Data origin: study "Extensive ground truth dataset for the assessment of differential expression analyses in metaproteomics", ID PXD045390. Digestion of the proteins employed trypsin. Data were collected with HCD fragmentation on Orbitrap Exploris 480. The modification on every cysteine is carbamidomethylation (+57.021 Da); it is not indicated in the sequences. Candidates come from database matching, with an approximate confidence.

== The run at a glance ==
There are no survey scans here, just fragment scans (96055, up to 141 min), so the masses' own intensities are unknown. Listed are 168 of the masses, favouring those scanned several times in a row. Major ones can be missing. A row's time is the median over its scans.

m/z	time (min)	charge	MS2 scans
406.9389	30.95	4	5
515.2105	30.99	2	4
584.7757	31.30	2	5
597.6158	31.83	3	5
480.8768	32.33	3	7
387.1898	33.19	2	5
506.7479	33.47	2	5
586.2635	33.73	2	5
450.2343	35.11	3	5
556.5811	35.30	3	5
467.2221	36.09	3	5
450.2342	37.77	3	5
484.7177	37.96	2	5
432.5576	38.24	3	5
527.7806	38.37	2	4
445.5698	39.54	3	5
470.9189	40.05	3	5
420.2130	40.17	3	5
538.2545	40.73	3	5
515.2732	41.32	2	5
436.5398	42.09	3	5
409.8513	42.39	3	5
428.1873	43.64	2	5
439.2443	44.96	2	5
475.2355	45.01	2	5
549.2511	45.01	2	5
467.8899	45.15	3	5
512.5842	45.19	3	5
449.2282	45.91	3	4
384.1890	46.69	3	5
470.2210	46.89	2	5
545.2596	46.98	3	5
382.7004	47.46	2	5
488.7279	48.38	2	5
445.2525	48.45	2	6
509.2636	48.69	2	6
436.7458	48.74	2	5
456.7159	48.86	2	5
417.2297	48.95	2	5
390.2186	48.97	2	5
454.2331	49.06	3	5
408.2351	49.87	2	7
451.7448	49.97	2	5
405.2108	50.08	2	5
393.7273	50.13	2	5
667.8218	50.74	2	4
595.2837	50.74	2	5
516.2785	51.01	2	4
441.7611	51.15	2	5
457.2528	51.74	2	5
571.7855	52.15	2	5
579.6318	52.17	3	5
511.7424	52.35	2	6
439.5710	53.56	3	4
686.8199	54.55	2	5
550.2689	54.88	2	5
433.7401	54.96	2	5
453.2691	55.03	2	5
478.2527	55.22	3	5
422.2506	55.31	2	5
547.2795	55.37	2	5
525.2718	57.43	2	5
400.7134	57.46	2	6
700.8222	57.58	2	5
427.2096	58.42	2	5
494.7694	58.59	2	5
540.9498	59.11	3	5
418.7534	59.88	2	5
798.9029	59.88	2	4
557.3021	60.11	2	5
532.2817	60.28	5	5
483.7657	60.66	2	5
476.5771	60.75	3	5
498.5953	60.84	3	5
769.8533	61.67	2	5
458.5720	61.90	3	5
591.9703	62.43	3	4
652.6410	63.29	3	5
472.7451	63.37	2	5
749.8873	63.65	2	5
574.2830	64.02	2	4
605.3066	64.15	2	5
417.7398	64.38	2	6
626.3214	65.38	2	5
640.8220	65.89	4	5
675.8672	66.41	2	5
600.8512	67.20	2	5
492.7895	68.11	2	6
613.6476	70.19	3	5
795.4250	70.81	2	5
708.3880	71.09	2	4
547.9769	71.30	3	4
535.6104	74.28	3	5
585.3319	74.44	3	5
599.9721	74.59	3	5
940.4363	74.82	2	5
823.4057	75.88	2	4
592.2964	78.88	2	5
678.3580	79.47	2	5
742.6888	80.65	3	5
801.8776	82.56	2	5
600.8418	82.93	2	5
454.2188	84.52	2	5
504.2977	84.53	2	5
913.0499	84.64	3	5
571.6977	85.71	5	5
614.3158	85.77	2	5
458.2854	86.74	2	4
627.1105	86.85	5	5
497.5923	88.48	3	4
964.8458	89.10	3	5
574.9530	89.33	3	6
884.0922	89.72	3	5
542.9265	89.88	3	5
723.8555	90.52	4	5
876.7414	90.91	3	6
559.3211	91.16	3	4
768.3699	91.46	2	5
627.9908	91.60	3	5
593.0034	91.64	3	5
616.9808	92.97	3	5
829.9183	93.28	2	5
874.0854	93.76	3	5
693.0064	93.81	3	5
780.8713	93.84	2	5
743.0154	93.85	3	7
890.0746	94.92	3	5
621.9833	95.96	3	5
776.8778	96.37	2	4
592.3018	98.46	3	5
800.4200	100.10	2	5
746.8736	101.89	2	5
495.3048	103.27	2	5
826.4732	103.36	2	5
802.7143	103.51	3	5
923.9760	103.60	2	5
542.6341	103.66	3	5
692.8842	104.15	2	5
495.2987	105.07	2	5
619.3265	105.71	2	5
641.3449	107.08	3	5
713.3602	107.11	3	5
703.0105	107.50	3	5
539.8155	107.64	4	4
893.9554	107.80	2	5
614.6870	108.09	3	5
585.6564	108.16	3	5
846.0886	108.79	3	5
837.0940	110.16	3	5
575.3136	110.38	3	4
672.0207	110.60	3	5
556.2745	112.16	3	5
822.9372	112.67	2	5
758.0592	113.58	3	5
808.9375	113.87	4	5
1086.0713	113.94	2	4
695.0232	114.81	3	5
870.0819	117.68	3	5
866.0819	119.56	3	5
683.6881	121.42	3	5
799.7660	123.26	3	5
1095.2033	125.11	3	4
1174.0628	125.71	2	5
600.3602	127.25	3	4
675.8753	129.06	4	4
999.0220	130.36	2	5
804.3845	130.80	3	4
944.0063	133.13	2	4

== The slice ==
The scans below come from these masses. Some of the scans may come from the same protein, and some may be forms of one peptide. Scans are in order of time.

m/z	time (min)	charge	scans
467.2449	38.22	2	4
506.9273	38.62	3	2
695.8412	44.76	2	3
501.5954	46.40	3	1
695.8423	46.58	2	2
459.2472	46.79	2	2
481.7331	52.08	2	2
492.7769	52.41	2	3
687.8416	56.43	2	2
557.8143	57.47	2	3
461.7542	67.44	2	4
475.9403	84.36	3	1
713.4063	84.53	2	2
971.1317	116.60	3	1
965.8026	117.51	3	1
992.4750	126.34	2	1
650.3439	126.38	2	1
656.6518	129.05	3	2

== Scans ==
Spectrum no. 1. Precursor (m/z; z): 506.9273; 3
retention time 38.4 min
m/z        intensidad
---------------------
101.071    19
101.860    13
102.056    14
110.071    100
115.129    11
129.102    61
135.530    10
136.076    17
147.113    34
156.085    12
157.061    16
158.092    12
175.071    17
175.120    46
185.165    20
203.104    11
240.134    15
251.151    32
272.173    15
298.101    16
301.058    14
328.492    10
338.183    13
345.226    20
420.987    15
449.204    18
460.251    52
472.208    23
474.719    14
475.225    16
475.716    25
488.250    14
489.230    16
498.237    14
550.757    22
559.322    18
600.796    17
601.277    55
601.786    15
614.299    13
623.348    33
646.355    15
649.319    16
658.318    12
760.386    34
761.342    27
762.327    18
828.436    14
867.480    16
Matches:
* KLAM[Oxidation]GGGQGGSVDAVR [very likely]
From: Alanine--tRNA ligase (alaS, Q1MFZ9, Rhizobium johnstonii)
Matched peaks: 101.071 imm Q, 158.092 y1-NH3+, 175.120 y1+, 345.226 y3+, 559.322 y5+, 614.299 b7-NH3+, 646.355 y6+

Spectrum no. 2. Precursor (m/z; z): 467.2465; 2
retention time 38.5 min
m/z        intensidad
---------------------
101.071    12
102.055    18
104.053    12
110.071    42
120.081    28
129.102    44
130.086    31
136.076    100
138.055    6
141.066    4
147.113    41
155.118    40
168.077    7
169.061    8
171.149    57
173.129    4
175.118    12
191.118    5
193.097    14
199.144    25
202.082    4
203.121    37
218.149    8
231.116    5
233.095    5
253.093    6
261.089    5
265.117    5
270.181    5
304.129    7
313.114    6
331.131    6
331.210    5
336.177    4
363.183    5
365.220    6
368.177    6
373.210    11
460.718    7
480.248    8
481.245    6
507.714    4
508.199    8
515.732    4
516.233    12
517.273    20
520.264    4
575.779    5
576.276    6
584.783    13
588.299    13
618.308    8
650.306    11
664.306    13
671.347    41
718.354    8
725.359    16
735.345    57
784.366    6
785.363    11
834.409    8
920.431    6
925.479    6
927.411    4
Matches:
* VVAM[Oxidation]GEGVR [near certain]
From: Alanine--tRNA ligase (alaS, Q1MFZ9, Rhizobium johnstonii)
Matched peaks: 102.055 imm E, 104.053 imm M, 171.149 a2+, 175.118 y1+, 199.144 b2+, 270.181 b3+, 331.210 y3+, 336.177 y7-CH4SO++, 368.177 y7++, 517.273 y5+, 664.306 y6+, 671.347 y7-CH4SO+, 735.345 y7+, 834.409 y8+

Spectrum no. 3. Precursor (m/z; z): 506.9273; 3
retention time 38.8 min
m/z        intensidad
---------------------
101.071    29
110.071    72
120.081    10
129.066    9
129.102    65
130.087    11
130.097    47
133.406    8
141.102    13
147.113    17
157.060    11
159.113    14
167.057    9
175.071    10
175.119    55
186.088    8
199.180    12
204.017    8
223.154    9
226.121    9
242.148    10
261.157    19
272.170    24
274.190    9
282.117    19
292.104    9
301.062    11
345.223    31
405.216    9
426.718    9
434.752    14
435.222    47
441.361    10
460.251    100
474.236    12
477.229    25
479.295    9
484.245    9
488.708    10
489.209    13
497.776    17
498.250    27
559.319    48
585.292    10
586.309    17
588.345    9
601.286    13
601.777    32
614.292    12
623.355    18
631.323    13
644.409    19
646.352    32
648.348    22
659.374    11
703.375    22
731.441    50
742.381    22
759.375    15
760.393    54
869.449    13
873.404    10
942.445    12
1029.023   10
Same precursor as scan 1 and at about the same time. Recurring here: scan 1's y1+, y3+, y5+ and y6+.
Matches:
* KLAM[Oxidation]GGGQGGSVDAVR [near certain]
From: Alanine--tRNA ligase (alaS, Q1MFZ9, Rhizobium johnstonii)
Matched peaks: 101.071 imm Q, 175.119 y1+, 274.190 y2+, 345.223 y3+, 460.251 b4+, 559.319 y5+, 614.292 b7-NH3+, 631.323 b7+, 646.352 y6+, 703.375 y7+, 742.381 y8-H2O+, 759.375 b8+, 760.393 y8+, 942.445 b11-H2O+

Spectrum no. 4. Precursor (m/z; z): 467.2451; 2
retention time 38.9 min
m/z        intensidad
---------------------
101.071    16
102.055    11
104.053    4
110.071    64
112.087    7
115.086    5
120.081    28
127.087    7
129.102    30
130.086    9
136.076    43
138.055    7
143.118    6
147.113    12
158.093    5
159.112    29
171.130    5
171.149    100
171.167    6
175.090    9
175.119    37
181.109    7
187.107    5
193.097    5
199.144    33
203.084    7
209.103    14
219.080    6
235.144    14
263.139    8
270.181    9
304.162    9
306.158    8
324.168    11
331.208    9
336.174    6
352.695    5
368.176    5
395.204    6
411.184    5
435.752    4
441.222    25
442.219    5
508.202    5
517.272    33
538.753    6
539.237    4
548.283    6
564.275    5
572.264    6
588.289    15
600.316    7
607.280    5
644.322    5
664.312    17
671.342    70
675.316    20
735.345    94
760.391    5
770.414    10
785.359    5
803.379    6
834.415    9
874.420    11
Same precursor as scan 2 and at about the same time. The peaks in common include scan 2's b3+, y1+, y3+, y5+, y6+, y7+, y7++ and y8+.
Matches:
* VVAM[Oxidation]GEGVR [near certain]
From: Alanine--tRNA ligase (alaS, Q1MFZ9, Rhizobium johnstonii)
Matched peaks: 102.055 imm E, 104.053 imm M, 112.087 imm R-NH3, 158.093 y1-NH3+, 171.149 a2+, 175.119 y1+, 199.144 b2+, 270.181 b3+, 331.208 y3+, 336.174 y7-CH4SO++, 368.176 y7++, 517.272 y5+, 664.312 y6+, 671.342 y7-CH4SO+, 735.345 y7+, 770.414 y8-CH4SO+, 834.415 y8+

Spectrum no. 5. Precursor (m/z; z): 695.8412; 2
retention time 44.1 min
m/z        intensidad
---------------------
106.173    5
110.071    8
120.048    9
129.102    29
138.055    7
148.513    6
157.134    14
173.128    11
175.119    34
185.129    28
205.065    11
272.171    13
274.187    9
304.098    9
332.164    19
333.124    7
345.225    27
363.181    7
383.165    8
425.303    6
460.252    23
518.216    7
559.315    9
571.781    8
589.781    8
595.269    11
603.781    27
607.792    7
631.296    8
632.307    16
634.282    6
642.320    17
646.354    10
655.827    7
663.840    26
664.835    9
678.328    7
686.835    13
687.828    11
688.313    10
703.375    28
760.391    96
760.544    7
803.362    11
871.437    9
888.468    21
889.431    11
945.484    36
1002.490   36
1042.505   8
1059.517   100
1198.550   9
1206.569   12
Against scan 1, this peptide measures about 128.09 Da lighter. Recurring here: scan 1's y1+, y3+, y5+ and y6+.
Matches:
* LAM[Oxidation]GGGQGGSVDAVR [near certain]
From: Alanine--tRNA ligase (alaS, Q1MFZ9, Rhizobium johnstonii)
Matched peaks: 157.134 a2+, 175.119 y1+, 185.129 b2+, 205.065 internal-M[Oxidation]G, 274.187 y2+, 332.164 b3+, 333.124 internal-AM[Oxidation]GG, 345.225 y3+, 460.252 y4+, 559.315 y5+, 571.781 y13-CH4SO++, 595.269 y13-NH3++, 603.781 y13++, 631.296 b7+, 646.354 y6+, 663.840 precursor-CH4SO++, 686.835 precursor-H2O++, 688.313 b8+, 703.375 y7+, 760.391 y8+, 871.437 y9-NH3+, 888.468 y9+, 945.484 y10+, 1002.490 y11+, 1042.505 y12-NH3+, 1059.517 y12+, 1198.550 b14-H2O+, 1206.569 y13+

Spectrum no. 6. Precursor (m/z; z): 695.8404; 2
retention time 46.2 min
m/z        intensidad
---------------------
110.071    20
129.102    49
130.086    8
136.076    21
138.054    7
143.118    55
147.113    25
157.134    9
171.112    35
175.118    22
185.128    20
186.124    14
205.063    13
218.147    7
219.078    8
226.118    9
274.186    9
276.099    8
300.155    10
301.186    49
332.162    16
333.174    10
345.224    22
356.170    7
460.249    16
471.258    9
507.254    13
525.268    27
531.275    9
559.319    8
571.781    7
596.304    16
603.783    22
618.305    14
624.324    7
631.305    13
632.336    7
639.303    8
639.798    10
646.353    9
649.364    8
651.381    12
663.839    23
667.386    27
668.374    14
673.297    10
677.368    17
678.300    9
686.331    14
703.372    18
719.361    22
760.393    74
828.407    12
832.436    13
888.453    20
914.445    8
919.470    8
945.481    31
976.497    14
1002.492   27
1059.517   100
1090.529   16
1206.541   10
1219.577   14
Same precursor as scan 5, but 2 min later. Shared peaks include scan 5's y6+, y7+, y8+, y9+, y10+, y11+, y12+ and y13++.
Matches:
* LAM[Oxidation]GGGQGGSVDAVR [near certain]
From: Alanine--tRNA ligase (alaS, Q1MFZ9, Rhizobium johnstonii)
Matched peaks: 157.134 a2+, 175.118 y1+, 185.128 b2+, 274.186 y2+, 276.099 internal-AM[Oxidation]G, 332.162 b3+, 345.224 y3+, 460.249 y4+, 559.319 y5+, 571.781 y13-CH4SO++, 603.783 y13++, 639.303 y14++, 646.353 y6+, 663.839 precursor-CH4SO++, 703.372 y7+, 760.393 y8+, 888.453 y9+, 945.481 y10+, 1002.492 y11+, 1059.517 y12+, 1206.541 y13+

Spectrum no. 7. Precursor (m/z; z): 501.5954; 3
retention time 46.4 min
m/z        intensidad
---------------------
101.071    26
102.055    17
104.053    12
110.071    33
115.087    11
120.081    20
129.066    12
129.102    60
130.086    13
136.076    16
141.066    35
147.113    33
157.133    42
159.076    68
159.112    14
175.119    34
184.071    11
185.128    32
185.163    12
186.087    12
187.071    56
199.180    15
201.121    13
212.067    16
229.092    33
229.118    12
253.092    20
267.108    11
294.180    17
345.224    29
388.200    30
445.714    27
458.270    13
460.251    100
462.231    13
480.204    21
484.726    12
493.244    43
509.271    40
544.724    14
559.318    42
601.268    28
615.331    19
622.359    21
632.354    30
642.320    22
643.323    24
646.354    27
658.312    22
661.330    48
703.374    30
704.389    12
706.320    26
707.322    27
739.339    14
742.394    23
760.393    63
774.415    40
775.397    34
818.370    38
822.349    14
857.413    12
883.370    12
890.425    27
Against scan 1, the neutral mass is about 16.00 Da lighter. Shared peaks include scan 1's y1+, y3+, y5+ and y6+.
Matches:
* KLAMGGGQGGSVDAVR [near certain]
From: Alanine--tRNA ligase (alaS, Q1MFZ9, Rhizobium johnstonii)
Matched peaks: 101.071 imm Q, 104.053 imm M, 175.119 y1+, 345.224 y3+, 460.251 y4+, 493.244 y11-NH3++, 559.318 y5+, 615.331 b7+, 646.354 y6+, 703.374 y7+, 742.394 y8-H2O+, 760.393 y8+

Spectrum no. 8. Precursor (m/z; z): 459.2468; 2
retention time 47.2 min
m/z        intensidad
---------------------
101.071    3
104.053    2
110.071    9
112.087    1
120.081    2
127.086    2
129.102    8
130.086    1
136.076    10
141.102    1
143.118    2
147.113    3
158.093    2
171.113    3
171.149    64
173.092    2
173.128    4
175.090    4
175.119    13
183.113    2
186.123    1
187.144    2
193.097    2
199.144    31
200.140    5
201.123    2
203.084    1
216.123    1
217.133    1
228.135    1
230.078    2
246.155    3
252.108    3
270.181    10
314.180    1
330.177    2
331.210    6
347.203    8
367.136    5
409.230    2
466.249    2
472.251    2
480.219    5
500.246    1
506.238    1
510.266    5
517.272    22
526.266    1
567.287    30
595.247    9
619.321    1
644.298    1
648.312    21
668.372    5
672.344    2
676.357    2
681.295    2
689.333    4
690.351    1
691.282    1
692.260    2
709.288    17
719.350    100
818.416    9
Against scan 4, the neutral mass is about 16.00 Da lighter. The peaks in common include scan 4's b2+, b3+, y1+, y3+ and y5+. Moved by the same mass: scan 4's y6+ to 648.312, y7+ to 719.350, y8+ to 818.416.
Matches:
* VVAMGEGVR [near certain]
From: Alanine--tRNA ligase (alaS, Q1MFZ9, Rhizobium johnstonii)
Matched peaks: 104.053 imm M, 112.087 imm R-NH3, 143.118 internal-VA-CO, 158.093 y1-NH3+, 171.113 internal-VA, 171.149 a2+, 175.090 internal-AM-CO, 175.119 y1+, 199.144 b2+, 203.084 internal-AM, 270.181 b3+, 314.180 y3-NH3+, 331.210 y3+, 500.246 y5-NH3+, 517.272 y5+, 648.312 y6+, 719.350 y7+, 818.416 y8+
Likely also present: HNDLDNVGYTAR/3 at m/z 458.88, with 246.155 y2+, 252.108 b2+, 347.203 y3+, 367.136 b3+, 480.219 b4+, 510.266 y4+, 567.287 y5+, 595.247 b5+, 709.288 b6+

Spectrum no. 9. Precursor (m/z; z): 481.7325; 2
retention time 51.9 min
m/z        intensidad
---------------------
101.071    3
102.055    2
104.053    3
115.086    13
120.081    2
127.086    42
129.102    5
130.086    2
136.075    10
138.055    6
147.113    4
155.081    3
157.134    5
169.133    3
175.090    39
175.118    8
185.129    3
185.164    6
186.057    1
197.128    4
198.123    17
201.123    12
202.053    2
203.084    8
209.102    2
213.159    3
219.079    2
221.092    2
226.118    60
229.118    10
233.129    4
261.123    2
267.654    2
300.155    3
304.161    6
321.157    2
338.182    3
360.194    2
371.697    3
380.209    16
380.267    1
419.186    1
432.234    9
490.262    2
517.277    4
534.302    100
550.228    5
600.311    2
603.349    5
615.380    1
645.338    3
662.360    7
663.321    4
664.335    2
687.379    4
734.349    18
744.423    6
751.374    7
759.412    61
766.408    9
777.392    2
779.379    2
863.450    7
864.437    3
Matches:
* VEALMDER [very likely]
From: Alanine--tRNA ligase (alaS, Q1MFZ9, Rhizobium johnstonii)
Matched peaks: 102.055 imm E, 104.053 imm M, 175.118 y1+, 201.123 a2+, 229.118 b2+, 300.155 b3+, 304.161 y2+, 419.186 y3+, 550.228 y4+, 734.349 y6+
Likely also present: VPYLQTNK/2 at m/z 481.77, with 147.113 y1+, 197.128 b2+, 360.194 b3+, 490.262 y4+, 603.349 y5+, 766.408 y6+

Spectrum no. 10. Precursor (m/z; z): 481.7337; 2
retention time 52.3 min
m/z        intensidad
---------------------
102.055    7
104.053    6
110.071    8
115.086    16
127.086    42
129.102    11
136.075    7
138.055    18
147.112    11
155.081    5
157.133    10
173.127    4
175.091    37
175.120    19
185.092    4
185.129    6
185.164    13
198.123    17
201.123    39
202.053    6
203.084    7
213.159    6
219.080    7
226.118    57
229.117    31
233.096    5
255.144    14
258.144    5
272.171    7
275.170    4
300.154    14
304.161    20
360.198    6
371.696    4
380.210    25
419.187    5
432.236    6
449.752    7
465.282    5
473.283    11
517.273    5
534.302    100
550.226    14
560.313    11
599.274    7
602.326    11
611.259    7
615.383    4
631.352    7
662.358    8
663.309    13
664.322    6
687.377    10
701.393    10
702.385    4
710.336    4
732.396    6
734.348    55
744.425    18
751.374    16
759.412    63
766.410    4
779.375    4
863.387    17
Same precursor as scan 9 and at about the same time. The peaks in common include scan 9's b2+, b3+, y1+, y2+, y3+, y4+ and y6+.
Matches:
* VEALMDER [near certain]
From: Alanine--tRNA ligase (alaS, Q1MFZ9, Rhizobium johnstonii)
Matched peaks: 102.055 imm E, 104.053 imm M, 175.120 y1+, 201.123 a2+, 229.117 b2+, 300.154 b3+, 304.161 y2+, 419.187 y3+, 550.226 y4+, 663.309 y5+, 734.348 y6+, 863.387 y7+

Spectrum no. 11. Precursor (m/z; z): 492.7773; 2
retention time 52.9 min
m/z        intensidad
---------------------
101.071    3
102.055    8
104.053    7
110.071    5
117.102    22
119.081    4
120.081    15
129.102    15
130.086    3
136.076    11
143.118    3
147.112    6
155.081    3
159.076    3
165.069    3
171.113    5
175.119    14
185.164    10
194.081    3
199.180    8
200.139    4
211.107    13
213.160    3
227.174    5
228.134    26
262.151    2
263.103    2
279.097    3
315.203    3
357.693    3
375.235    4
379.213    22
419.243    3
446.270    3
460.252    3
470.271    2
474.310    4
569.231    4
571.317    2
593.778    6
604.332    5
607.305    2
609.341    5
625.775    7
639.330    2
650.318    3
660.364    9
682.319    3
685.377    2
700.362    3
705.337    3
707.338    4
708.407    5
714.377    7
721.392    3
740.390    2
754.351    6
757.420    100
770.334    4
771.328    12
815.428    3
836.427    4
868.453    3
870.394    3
Matches:
* VQPGEVLSR [near certain]
From: Alanine--tRNA ligase (alaS, Q1MFZ9, Rhizobium johnstonii)
Matched peaks: 101.071 imm Q, 102.055 imm E, 155.081 internal-PG, 175.119 y1+, 185.164 internal-VL-CO, 200.139 a2+, 211.107 b2-NH3+, 213.160 internal-VL, 228.134 b2+, 262.151 y2+, 375.235 y3+, 379.213 y7++, 660.364 y6+, 740.390 y7-NH3+, 757.420 y7+, 868.453 y8-NH3+

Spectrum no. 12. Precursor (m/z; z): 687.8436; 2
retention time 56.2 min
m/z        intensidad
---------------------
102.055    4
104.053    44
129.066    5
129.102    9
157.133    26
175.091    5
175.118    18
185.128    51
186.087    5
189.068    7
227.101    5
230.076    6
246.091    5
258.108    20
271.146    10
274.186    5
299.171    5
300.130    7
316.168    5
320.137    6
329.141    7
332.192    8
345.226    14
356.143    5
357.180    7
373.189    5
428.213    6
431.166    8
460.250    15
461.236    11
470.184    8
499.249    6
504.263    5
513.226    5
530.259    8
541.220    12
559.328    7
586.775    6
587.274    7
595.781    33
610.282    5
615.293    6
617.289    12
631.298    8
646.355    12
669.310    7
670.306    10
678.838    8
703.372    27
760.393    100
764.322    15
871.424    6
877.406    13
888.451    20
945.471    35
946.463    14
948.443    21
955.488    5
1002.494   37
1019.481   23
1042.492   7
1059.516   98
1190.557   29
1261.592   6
Relative to scan 6, the neutral mass is about 15.99 Da lighter. Shared peaks include that scan's y4+, y6+, y7+, y8+, y9+, y10+, y11+ and y12+. Shifted by that mass, divided by the ion's charge: that scan's b3+ to 316.168, y13+ to 1190.557, y13++ to 595.781, y14++ to 631.298.
Matches:
* LAMGGGQGGSVDAVR [near certain]
From: Alanine--tRNA ligase (alaS, Q1MFZ9, Rhizobium johnstonii)
Matched peaks: 104.053 imm M, 157.133 a2+, 175.118 y1+, 185.128 b2+, 186.087 internal-GQ, 189.068 internal-MG, 246.091 internal-MGG, 274.186 y2+, 300.130 internal-GGGQ, 316.168 b3+, 345.226 y3+, 373.189 b4+, 460.250 y4+, 530.259 y12++, 586.775 y13-H2O++, 587.274 y13-NH3++, 595.781 y13++, 615.293 b7+, 631.298 y14++, 646.355 y6+, 678.838 precursor-H2O++, 703.372 y7+, 760.393 y8+, 871.424 y9-NH3+, 888.451 y9+, 945.471 y10+, 1002.494 y11+, 1042.492 y12-NH3+, 1059.516 y12+, 1190.557 y13+, 1261.592 y14+

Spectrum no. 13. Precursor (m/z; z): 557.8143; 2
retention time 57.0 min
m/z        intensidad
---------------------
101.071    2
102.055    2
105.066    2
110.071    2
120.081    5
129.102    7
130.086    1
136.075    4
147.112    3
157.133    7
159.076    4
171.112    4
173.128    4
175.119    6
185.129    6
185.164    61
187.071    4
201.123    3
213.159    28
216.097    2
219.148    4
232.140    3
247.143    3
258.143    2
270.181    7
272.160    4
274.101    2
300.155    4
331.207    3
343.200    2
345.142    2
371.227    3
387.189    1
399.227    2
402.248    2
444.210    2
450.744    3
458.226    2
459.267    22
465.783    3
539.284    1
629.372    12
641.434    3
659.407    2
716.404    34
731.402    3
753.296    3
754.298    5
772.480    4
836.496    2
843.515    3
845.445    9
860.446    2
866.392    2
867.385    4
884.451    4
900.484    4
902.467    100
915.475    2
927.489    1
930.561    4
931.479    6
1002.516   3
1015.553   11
Matches:
* VLGESAVGAGVR [near certain]
From: Alanine--tRNA ligase (alaS, Q1MFZ9, Rhizobium johnstonii)
Matched peaks: 102.055 imm E, 171.112 internal-LG, 175.119 y1+, 185.164 a2+, 187.071 internal-GE, 213.159 b2+, 258.143 internal-SAV, 270.181 b3+, 274.101 internal-GES, 300.155 internal-LGE, 331.207 y3+, 345.142 internal-GESA, 371.227 a4+, 387.189 internal-LGES, 399.227 b4+, 402.248 y4+, 459.267 y5+, 539.284 b6-H2O+, 629.372 y7+, 716.404 y8+, 845.445 y9+, 884.451 y10-H2O+, 902.467 y10+, 1015.553 y11+
Likely also present: SALAMGLKPVK/2 at m/z 557.84, with 147.112 y1+, 159.076 b2+, 272.160 b3+, 343.200 b4+, 641.434 y6+, 843.515 y8+

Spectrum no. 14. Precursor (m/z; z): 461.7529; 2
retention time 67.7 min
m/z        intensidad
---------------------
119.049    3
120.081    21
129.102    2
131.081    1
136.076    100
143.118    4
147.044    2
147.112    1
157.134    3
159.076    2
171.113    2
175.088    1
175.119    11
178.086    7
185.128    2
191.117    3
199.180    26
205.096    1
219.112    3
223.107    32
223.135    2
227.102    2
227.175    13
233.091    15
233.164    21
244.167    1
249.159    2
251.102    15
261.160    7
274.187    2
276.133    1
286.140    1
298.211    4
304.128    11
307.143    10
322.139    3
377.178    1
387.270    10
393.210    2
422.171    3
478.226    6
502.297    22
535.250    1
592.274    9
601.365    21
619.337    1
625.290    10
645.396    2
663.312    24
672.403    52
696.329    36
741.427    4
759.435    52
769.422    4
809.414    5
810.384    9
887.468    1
Matches:
* YSAVDLVR [near certain]
From: Alanine--tRNA ligase (alaS, Q1MFZ9, Rhizobium johnstonii)
Matched peaks: 131.081 internal-SA-CO, 136.076 imm Y, 143.118 internal-AV-CO, 159.076 internal-SA, 171.113 internal-AV, 175.119 y1+, 223.107 a2+, 233.091 b2-H2O+, 251.102 b2+, 274.187 y2+, 286.140 internal-AVD, 304.128 b3-H2O+, 322.139 b3+, 387.270 y3+, 502.297 y4+, 601.365 y5+, 672.403 y6+, 741.427 y7-H2O+, 759.435 y7+
Likely also present: LFAGLDCK/2 at m/z 462.24, with 147.112 y1+, 261.160 b2+, 307.143 y2+, 422.171 y3+, 535.250 y4+, 592.274 y5+, 663.312 y6+, 810.384 y7+

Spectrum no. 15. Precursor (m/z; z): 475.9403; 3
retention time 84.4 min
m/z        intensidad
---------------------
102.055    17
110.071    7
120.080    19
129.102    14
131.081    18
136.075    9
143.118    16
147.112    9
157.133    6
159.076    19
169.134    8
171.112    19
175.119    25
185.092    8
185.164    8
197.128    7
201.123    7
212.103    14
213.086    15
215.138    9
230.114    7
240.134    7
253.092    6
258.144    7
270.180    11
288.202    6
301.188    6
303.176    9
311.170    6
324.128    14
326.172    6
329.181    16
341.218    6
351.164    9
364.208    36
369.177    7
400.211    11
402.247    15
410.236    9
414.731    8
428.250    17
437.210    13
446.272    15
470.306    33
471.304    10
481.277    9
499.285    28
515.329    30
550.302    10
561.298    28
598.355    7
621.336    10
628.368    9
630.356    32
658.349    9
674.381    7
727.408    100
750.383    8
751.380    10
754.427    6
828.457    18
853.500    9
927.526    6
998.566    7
Matches:
* ASAVVAVTPDLVQR [near certain]
From: Alanine--tRNA ligase (alaS, Q1MFZ9, Rhizobium johnstonii)
Matched peaks: 131.081 a2+, 143.118 internal-AV-CO, 159.076 b2+, 171.112 internal-AV, 175.119 y1+, 185.092 internal-PD-CO, 201.123 internal-VT, 212.103 b3-H2O+, 213.086 internal-PD, 230.114 b3+, 240.134 internal-SAV-H2O, 258.144 internal-SAV, 270.180 internal-AVV, 301.188 a4+, 303.176 y2+, 311.170 b4-H2O+, 326.172 internal-PDL, 329.181 b4+, 341.218 internal-LVQ, 364.208 y6++, 402.247 y3+, 410.236 b5-H2O+, 414.731 y7++, 428.250 b5+, 481.277 b6-H2O+, 499.285 b6+, 515.329 y4+, 598.355 b7+, 630.356 y5+, 727.408 y6+, 828.457 y7+, 927.526 y8+, 998.566 y9+
Likely also present: DHAIIAEIDGTIR/3 at m/z 475.25, with 253.092 b2+, 288.202 y2+, 324.128 b3+, 437.210 b4+, 446.272 y4+, 550.302 b5+, 561.298 y5+, 621.336 b6+, 674.381 y6+

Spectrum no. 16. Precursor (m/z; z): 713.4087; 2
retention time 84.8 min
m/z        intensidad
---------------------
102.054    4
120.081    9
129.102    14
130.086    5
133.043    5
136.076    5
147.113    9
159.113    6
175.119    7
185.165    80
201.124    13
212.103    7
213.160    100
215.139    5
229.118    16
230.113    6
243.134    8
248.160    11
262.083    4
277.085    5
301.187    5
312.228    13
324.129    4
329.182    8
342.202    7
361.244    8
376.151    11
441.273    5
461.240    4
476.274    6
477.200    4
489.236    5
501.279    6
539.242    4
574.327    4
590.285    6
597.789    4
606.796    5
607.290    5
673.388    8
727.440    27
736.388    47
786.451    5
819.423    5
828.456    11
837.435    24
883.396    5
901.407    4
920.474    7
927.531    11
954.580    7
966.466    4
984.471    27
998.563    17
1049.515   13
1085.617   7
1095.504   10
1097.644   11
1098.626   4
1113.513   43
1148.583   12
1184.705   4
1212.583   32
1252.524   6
Same neutral mass as scan 15, at another charge and at about the same time. Recurring here: scan 15's b3+, b4+, y1+, y7+, y8+ and y9+.
Matches:
* ASAVVAVTPDLVQR [very likely]
From: Alanine--tRNA ligase (alaS, Q1MFZ9, Rhizobium johnstonii)
Matched peaks: 175.119 y1+, 212.103 b3-H2O+, 230.113 b3+, 301.187 a4+, 329.182 b4+, 828.456 y7+, 927.531 y8+, 998.563 y9+
Likely also present: VLVEM[Oxidation]TPYDLTK/2 at m/z 712.87, with 147.113 y1+, 213.160 b2+, 248.160 y2+, 312.228 b3+, 361.244 y3+, 441.273 b4+, 476.274 y4+, 736.388 y6+, 837.435 y7+, 984.471 y8+, 1113.513 y9+, 1212.583 y10+

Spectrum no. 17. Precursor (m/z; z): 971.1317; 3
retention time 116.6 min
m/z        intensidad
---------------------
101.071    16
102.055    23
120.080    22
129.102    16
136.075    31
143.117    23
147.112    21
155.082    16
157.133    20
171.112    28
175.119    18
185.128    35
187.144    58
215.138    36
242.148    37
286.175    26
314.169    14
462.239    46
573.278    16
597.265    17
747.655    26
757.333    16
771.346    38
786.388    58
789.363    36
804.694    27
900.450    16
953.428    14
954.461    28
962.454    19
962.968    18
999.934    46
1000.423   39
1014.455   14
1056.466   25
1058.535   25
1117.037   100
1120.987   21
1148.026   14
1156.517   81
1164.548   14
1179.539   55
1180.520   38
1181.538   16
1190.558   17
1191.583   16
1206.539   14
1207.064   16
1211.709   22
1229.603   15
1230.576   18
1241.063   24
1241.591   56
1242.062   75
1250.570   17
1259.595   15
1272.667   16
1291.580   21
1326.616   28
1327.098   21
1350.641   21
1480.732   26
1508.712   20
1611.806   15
Matches:
* GGGGRPDM[Oxidation]AQAGGPDGSKADEAIEAVAVALAG [very likely]
From: Alanine--tRNA ligase (alaS, Q1MFZ9, Rhizobium johnstonii)
Matched peaks: 101.071 imm Q, 102.055 imm E, 242.148 y3-H2O+, 597.265 b7+, 999.934 b22++, 1014.455 b11+, 1056.466 b23++, 1120.987 b24++, 1156.517 b25++, 1207.064 y26-NH3++, 1241.591 b27++, 1326.616 b29++

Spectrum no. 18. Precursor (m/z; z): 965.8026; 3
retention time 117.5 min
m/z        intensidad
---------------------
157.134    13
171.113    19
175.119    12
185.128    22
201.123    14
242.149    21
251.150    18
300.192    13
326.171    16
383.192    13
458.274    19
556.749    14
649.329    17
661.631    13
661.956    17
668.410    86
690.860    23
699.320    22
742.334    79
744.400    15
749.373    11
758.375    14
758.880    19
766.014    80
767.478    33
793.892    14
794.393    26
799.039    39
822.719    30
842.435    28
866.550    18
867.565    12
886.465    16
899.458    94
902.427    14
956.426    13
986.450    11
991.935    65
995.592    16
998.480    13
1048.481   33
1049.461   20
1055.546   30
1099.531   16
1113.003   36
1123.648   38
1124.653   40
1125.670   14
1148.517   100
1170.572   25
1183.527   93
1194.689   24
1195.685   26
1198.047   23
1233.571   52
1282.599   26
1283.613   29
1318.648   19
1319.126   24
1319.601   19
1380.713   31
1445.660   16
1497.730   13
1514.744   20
Relative to scan 17, the neutral mass is about 15.99 Da lighter. Moved by the same mass, divided by the ion's charge: scan 17's b22++ to 991.935, b23++ to 1048.481, b24++ to 1113.003, b25++ to 1148.517, b27++ to 1233.571.
Matches:
* GGGGRPDMAQAGGPDGSKADEAIEAVAVALAG [very likely]
From: Alanine--tRNA ligase (alaS, Q1MFZ9, Rhizobium johnstonii)
Matched peaks: 242.149 y3-H2O+, 556.749 b13++, 956.426 b21++, 991.935 b22++, 1048.481 b23++, 1113.003 b24++, 1148.517 b25++, 1198.047 b26++, 1233.571 b27++
Likely also present: AGAMNAAYHVLGGTLSPLDGVGPDDLNIR/3 at m/z 965.49, with 175.119 y1+, 842.435 y7+, 899.458 y8+, 986.450 b10+, 1055.546 y10+, 1099.531 b11+, 1170.572 y11+, 1380.713 y13+, 1514.744 b16+

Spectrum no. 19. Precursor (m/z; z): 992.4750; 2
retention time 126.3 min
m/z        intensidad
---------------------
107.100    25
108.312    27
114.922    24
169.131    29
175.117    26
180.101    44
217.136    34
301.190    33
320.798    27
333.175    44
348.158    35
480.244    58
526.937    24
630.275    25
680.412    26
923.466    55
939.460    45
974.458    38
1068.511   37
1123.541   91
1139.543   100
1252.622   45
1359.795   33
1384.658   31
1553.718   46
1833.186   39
Matches:
* LMSVDDAIAEGAM[Oxidation]ALFGEK [very likely]
From: Alanine--tRNA ligase (alaS, Q1MFZ9, Rhizobium johnstonii)
Matched peaks: 217.136 a2+, 333.175 y3+, 480.244 y4+, 939.460 y9+, 1068.511 y10+, 1139.543 y11+, 1252.622 y12+, 1553.718 y15+

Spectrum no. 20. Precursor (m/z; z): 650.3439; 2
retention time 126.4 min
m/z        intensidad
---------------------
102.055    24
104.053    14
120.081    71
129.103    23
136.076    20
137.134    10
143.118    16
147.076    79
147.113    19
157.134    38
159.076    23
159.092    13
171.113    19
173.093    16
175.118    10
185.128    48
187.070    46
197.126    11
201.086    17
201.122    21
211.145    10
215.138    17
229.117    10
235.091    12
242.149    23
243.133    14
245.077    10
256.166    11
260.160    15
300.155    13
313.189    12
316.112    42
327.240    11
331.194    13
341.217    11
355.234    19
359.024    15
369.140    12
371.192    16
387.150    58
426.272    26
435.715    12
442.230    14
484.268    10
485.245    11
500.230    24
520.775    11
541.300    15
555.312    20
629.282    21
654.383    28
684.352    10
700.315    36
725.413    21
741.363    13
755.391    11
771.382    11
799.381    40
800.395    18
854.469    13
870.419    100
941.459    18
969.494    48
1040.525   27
Matches:
* ADEAIEAVAVALAG [near certain]
From: Alanine--tRNA ligase (alaS, Q1MFZ9, Rhizobium johnstonii)
Matched peaks: 102.055 imm E, 143.118 internal-AV-CO, 147.076 y2+, 157.134 internal-AI-CO, 159.076 a2+, 171.113 internal-AV, 173.093 internal-EA-CO, 185.128 internal-AI, 187.070 b2+, 201.086 internal-EA, 215.138 internal-IE-CO, 242.149 y3-H2O+, 243.133 internal-IE, 245.077 internal-DE, 256.166 internal-ALA, 260.160 y3+, 300.155 internal-EAV, 313.189 y4-H2O+, 316.112 b3+, 331.194 y4+, 341.217 internal-AVAV, 355.234 internal-AVAL, 369.140 b4-H2O+, 371.192 internal-EAVA, 387.150 b4+, 500.230 b5+, 629.282 b6+, 700.315 b7+, 771.382 a8+, 799.381 b8+, 870.419 b9+, 969.494 b10+, 1040.525 b11+

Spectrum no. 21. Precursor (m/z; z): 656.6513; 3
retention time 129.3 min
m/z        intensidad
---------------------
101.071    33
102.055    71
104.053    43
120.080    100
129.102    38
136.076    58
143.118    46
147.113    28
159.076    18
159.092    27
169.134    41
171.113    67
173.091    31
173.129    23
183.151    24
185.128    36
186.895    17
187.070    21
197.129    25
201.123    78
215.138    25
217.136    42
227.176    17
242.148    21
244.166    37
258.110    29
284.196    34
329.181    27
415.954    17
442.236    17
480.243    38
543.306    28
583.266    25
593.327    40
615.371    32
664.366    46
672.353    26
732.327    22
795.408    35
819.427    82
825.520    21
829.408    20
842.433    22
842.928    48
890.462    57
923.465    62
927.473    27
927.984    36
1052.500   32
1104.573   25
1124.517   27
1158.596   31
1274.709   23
Relative to scan 19, the neutral mass is about 16.00 Da lighter. Recurring here: scan 19's y4+. Shifted by that mass: scan 19's y9+ to 923.465, y10+ to 1052.500.
Matches:
* LMSVDDAIAEGAMALFGEK [very likely]
From: Alanine--tRNA ligase (alaS, Q1MFZ9, Rhizobium johnstonii)
Matched peaks: 102.055 imm E, 104.053 imm M, 120.080 imm F, 129.102 y1-H2O+, 147.113 y1+, 217.136 a2+, 258.110 internal-AEG, 480.243 y4+, 593.327 y5+, 664.366 y6+, 732.327 b7+, 795.408 y7+, 923.465 y9+, 1052.500 y10+

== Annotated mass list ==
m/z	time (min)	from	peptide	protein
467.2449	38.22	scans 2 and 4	VVAM[Oxidation]GEGVR	alaS
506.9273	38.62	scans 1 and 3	KLAM[Oxidation]GGGQGGSVDAVR	alaS
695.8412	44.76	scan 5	LAM[Oxidation]GGGQGGSVDAVR	alaS
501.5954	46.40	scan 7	KLAMGGGQGGSVDAVR	alaS
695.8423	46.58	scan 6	LAM[Oxidation]GGGQGGSVDAVR	alaS
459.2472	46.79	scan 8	VVAMGEGVR	alaS
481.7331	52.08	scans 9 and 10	VEALMDER	alaS
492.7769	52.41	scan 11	VQPGEVLSR	alaS
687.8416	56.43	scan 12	LAMGGGQGGSVDAVR	alaS
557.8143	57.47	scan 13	VLGESAVGAGVR	alaS
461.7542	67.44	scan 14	YSAVDLVR	alaS
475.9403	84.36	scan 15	ASAVVAVTPDLVQR	alaS
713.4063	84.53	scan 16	ASAVVAVTPDLVQR	alaS
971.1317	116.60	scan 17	GGGGRPDM[Oxidation]AQAGGPDGSKADEAIEAVAVALAG	alaS
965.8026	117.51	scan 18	GGGGRPDMAQAGGPDGSKADEAIEAVAVALAG	alaS
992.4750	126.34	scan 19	LMSVDDAIAEGAM[Oxidation]ALFGEK	alaS
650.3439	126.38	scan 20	ADEAIEAVAVALAG	alaS
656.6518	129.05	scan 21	LMSVDDAIAEGAMALFGEK	alaS

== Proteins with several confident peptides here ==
- Scans 1, 2, 3, 4, 5, 6, 7, 8, 9, 10, 11, 12, 13, 14, 15, 16, 17, 18, 19, 20 and 21: 11 peptides of Alanine--tRNA ligase (alaS, Q1MFZ9, Rhizobium johnstonii). These scans cover residues 628-646, 653-661, 690-701, 731-747, 760-775, 822-843 and 853-884 of its 884 residues.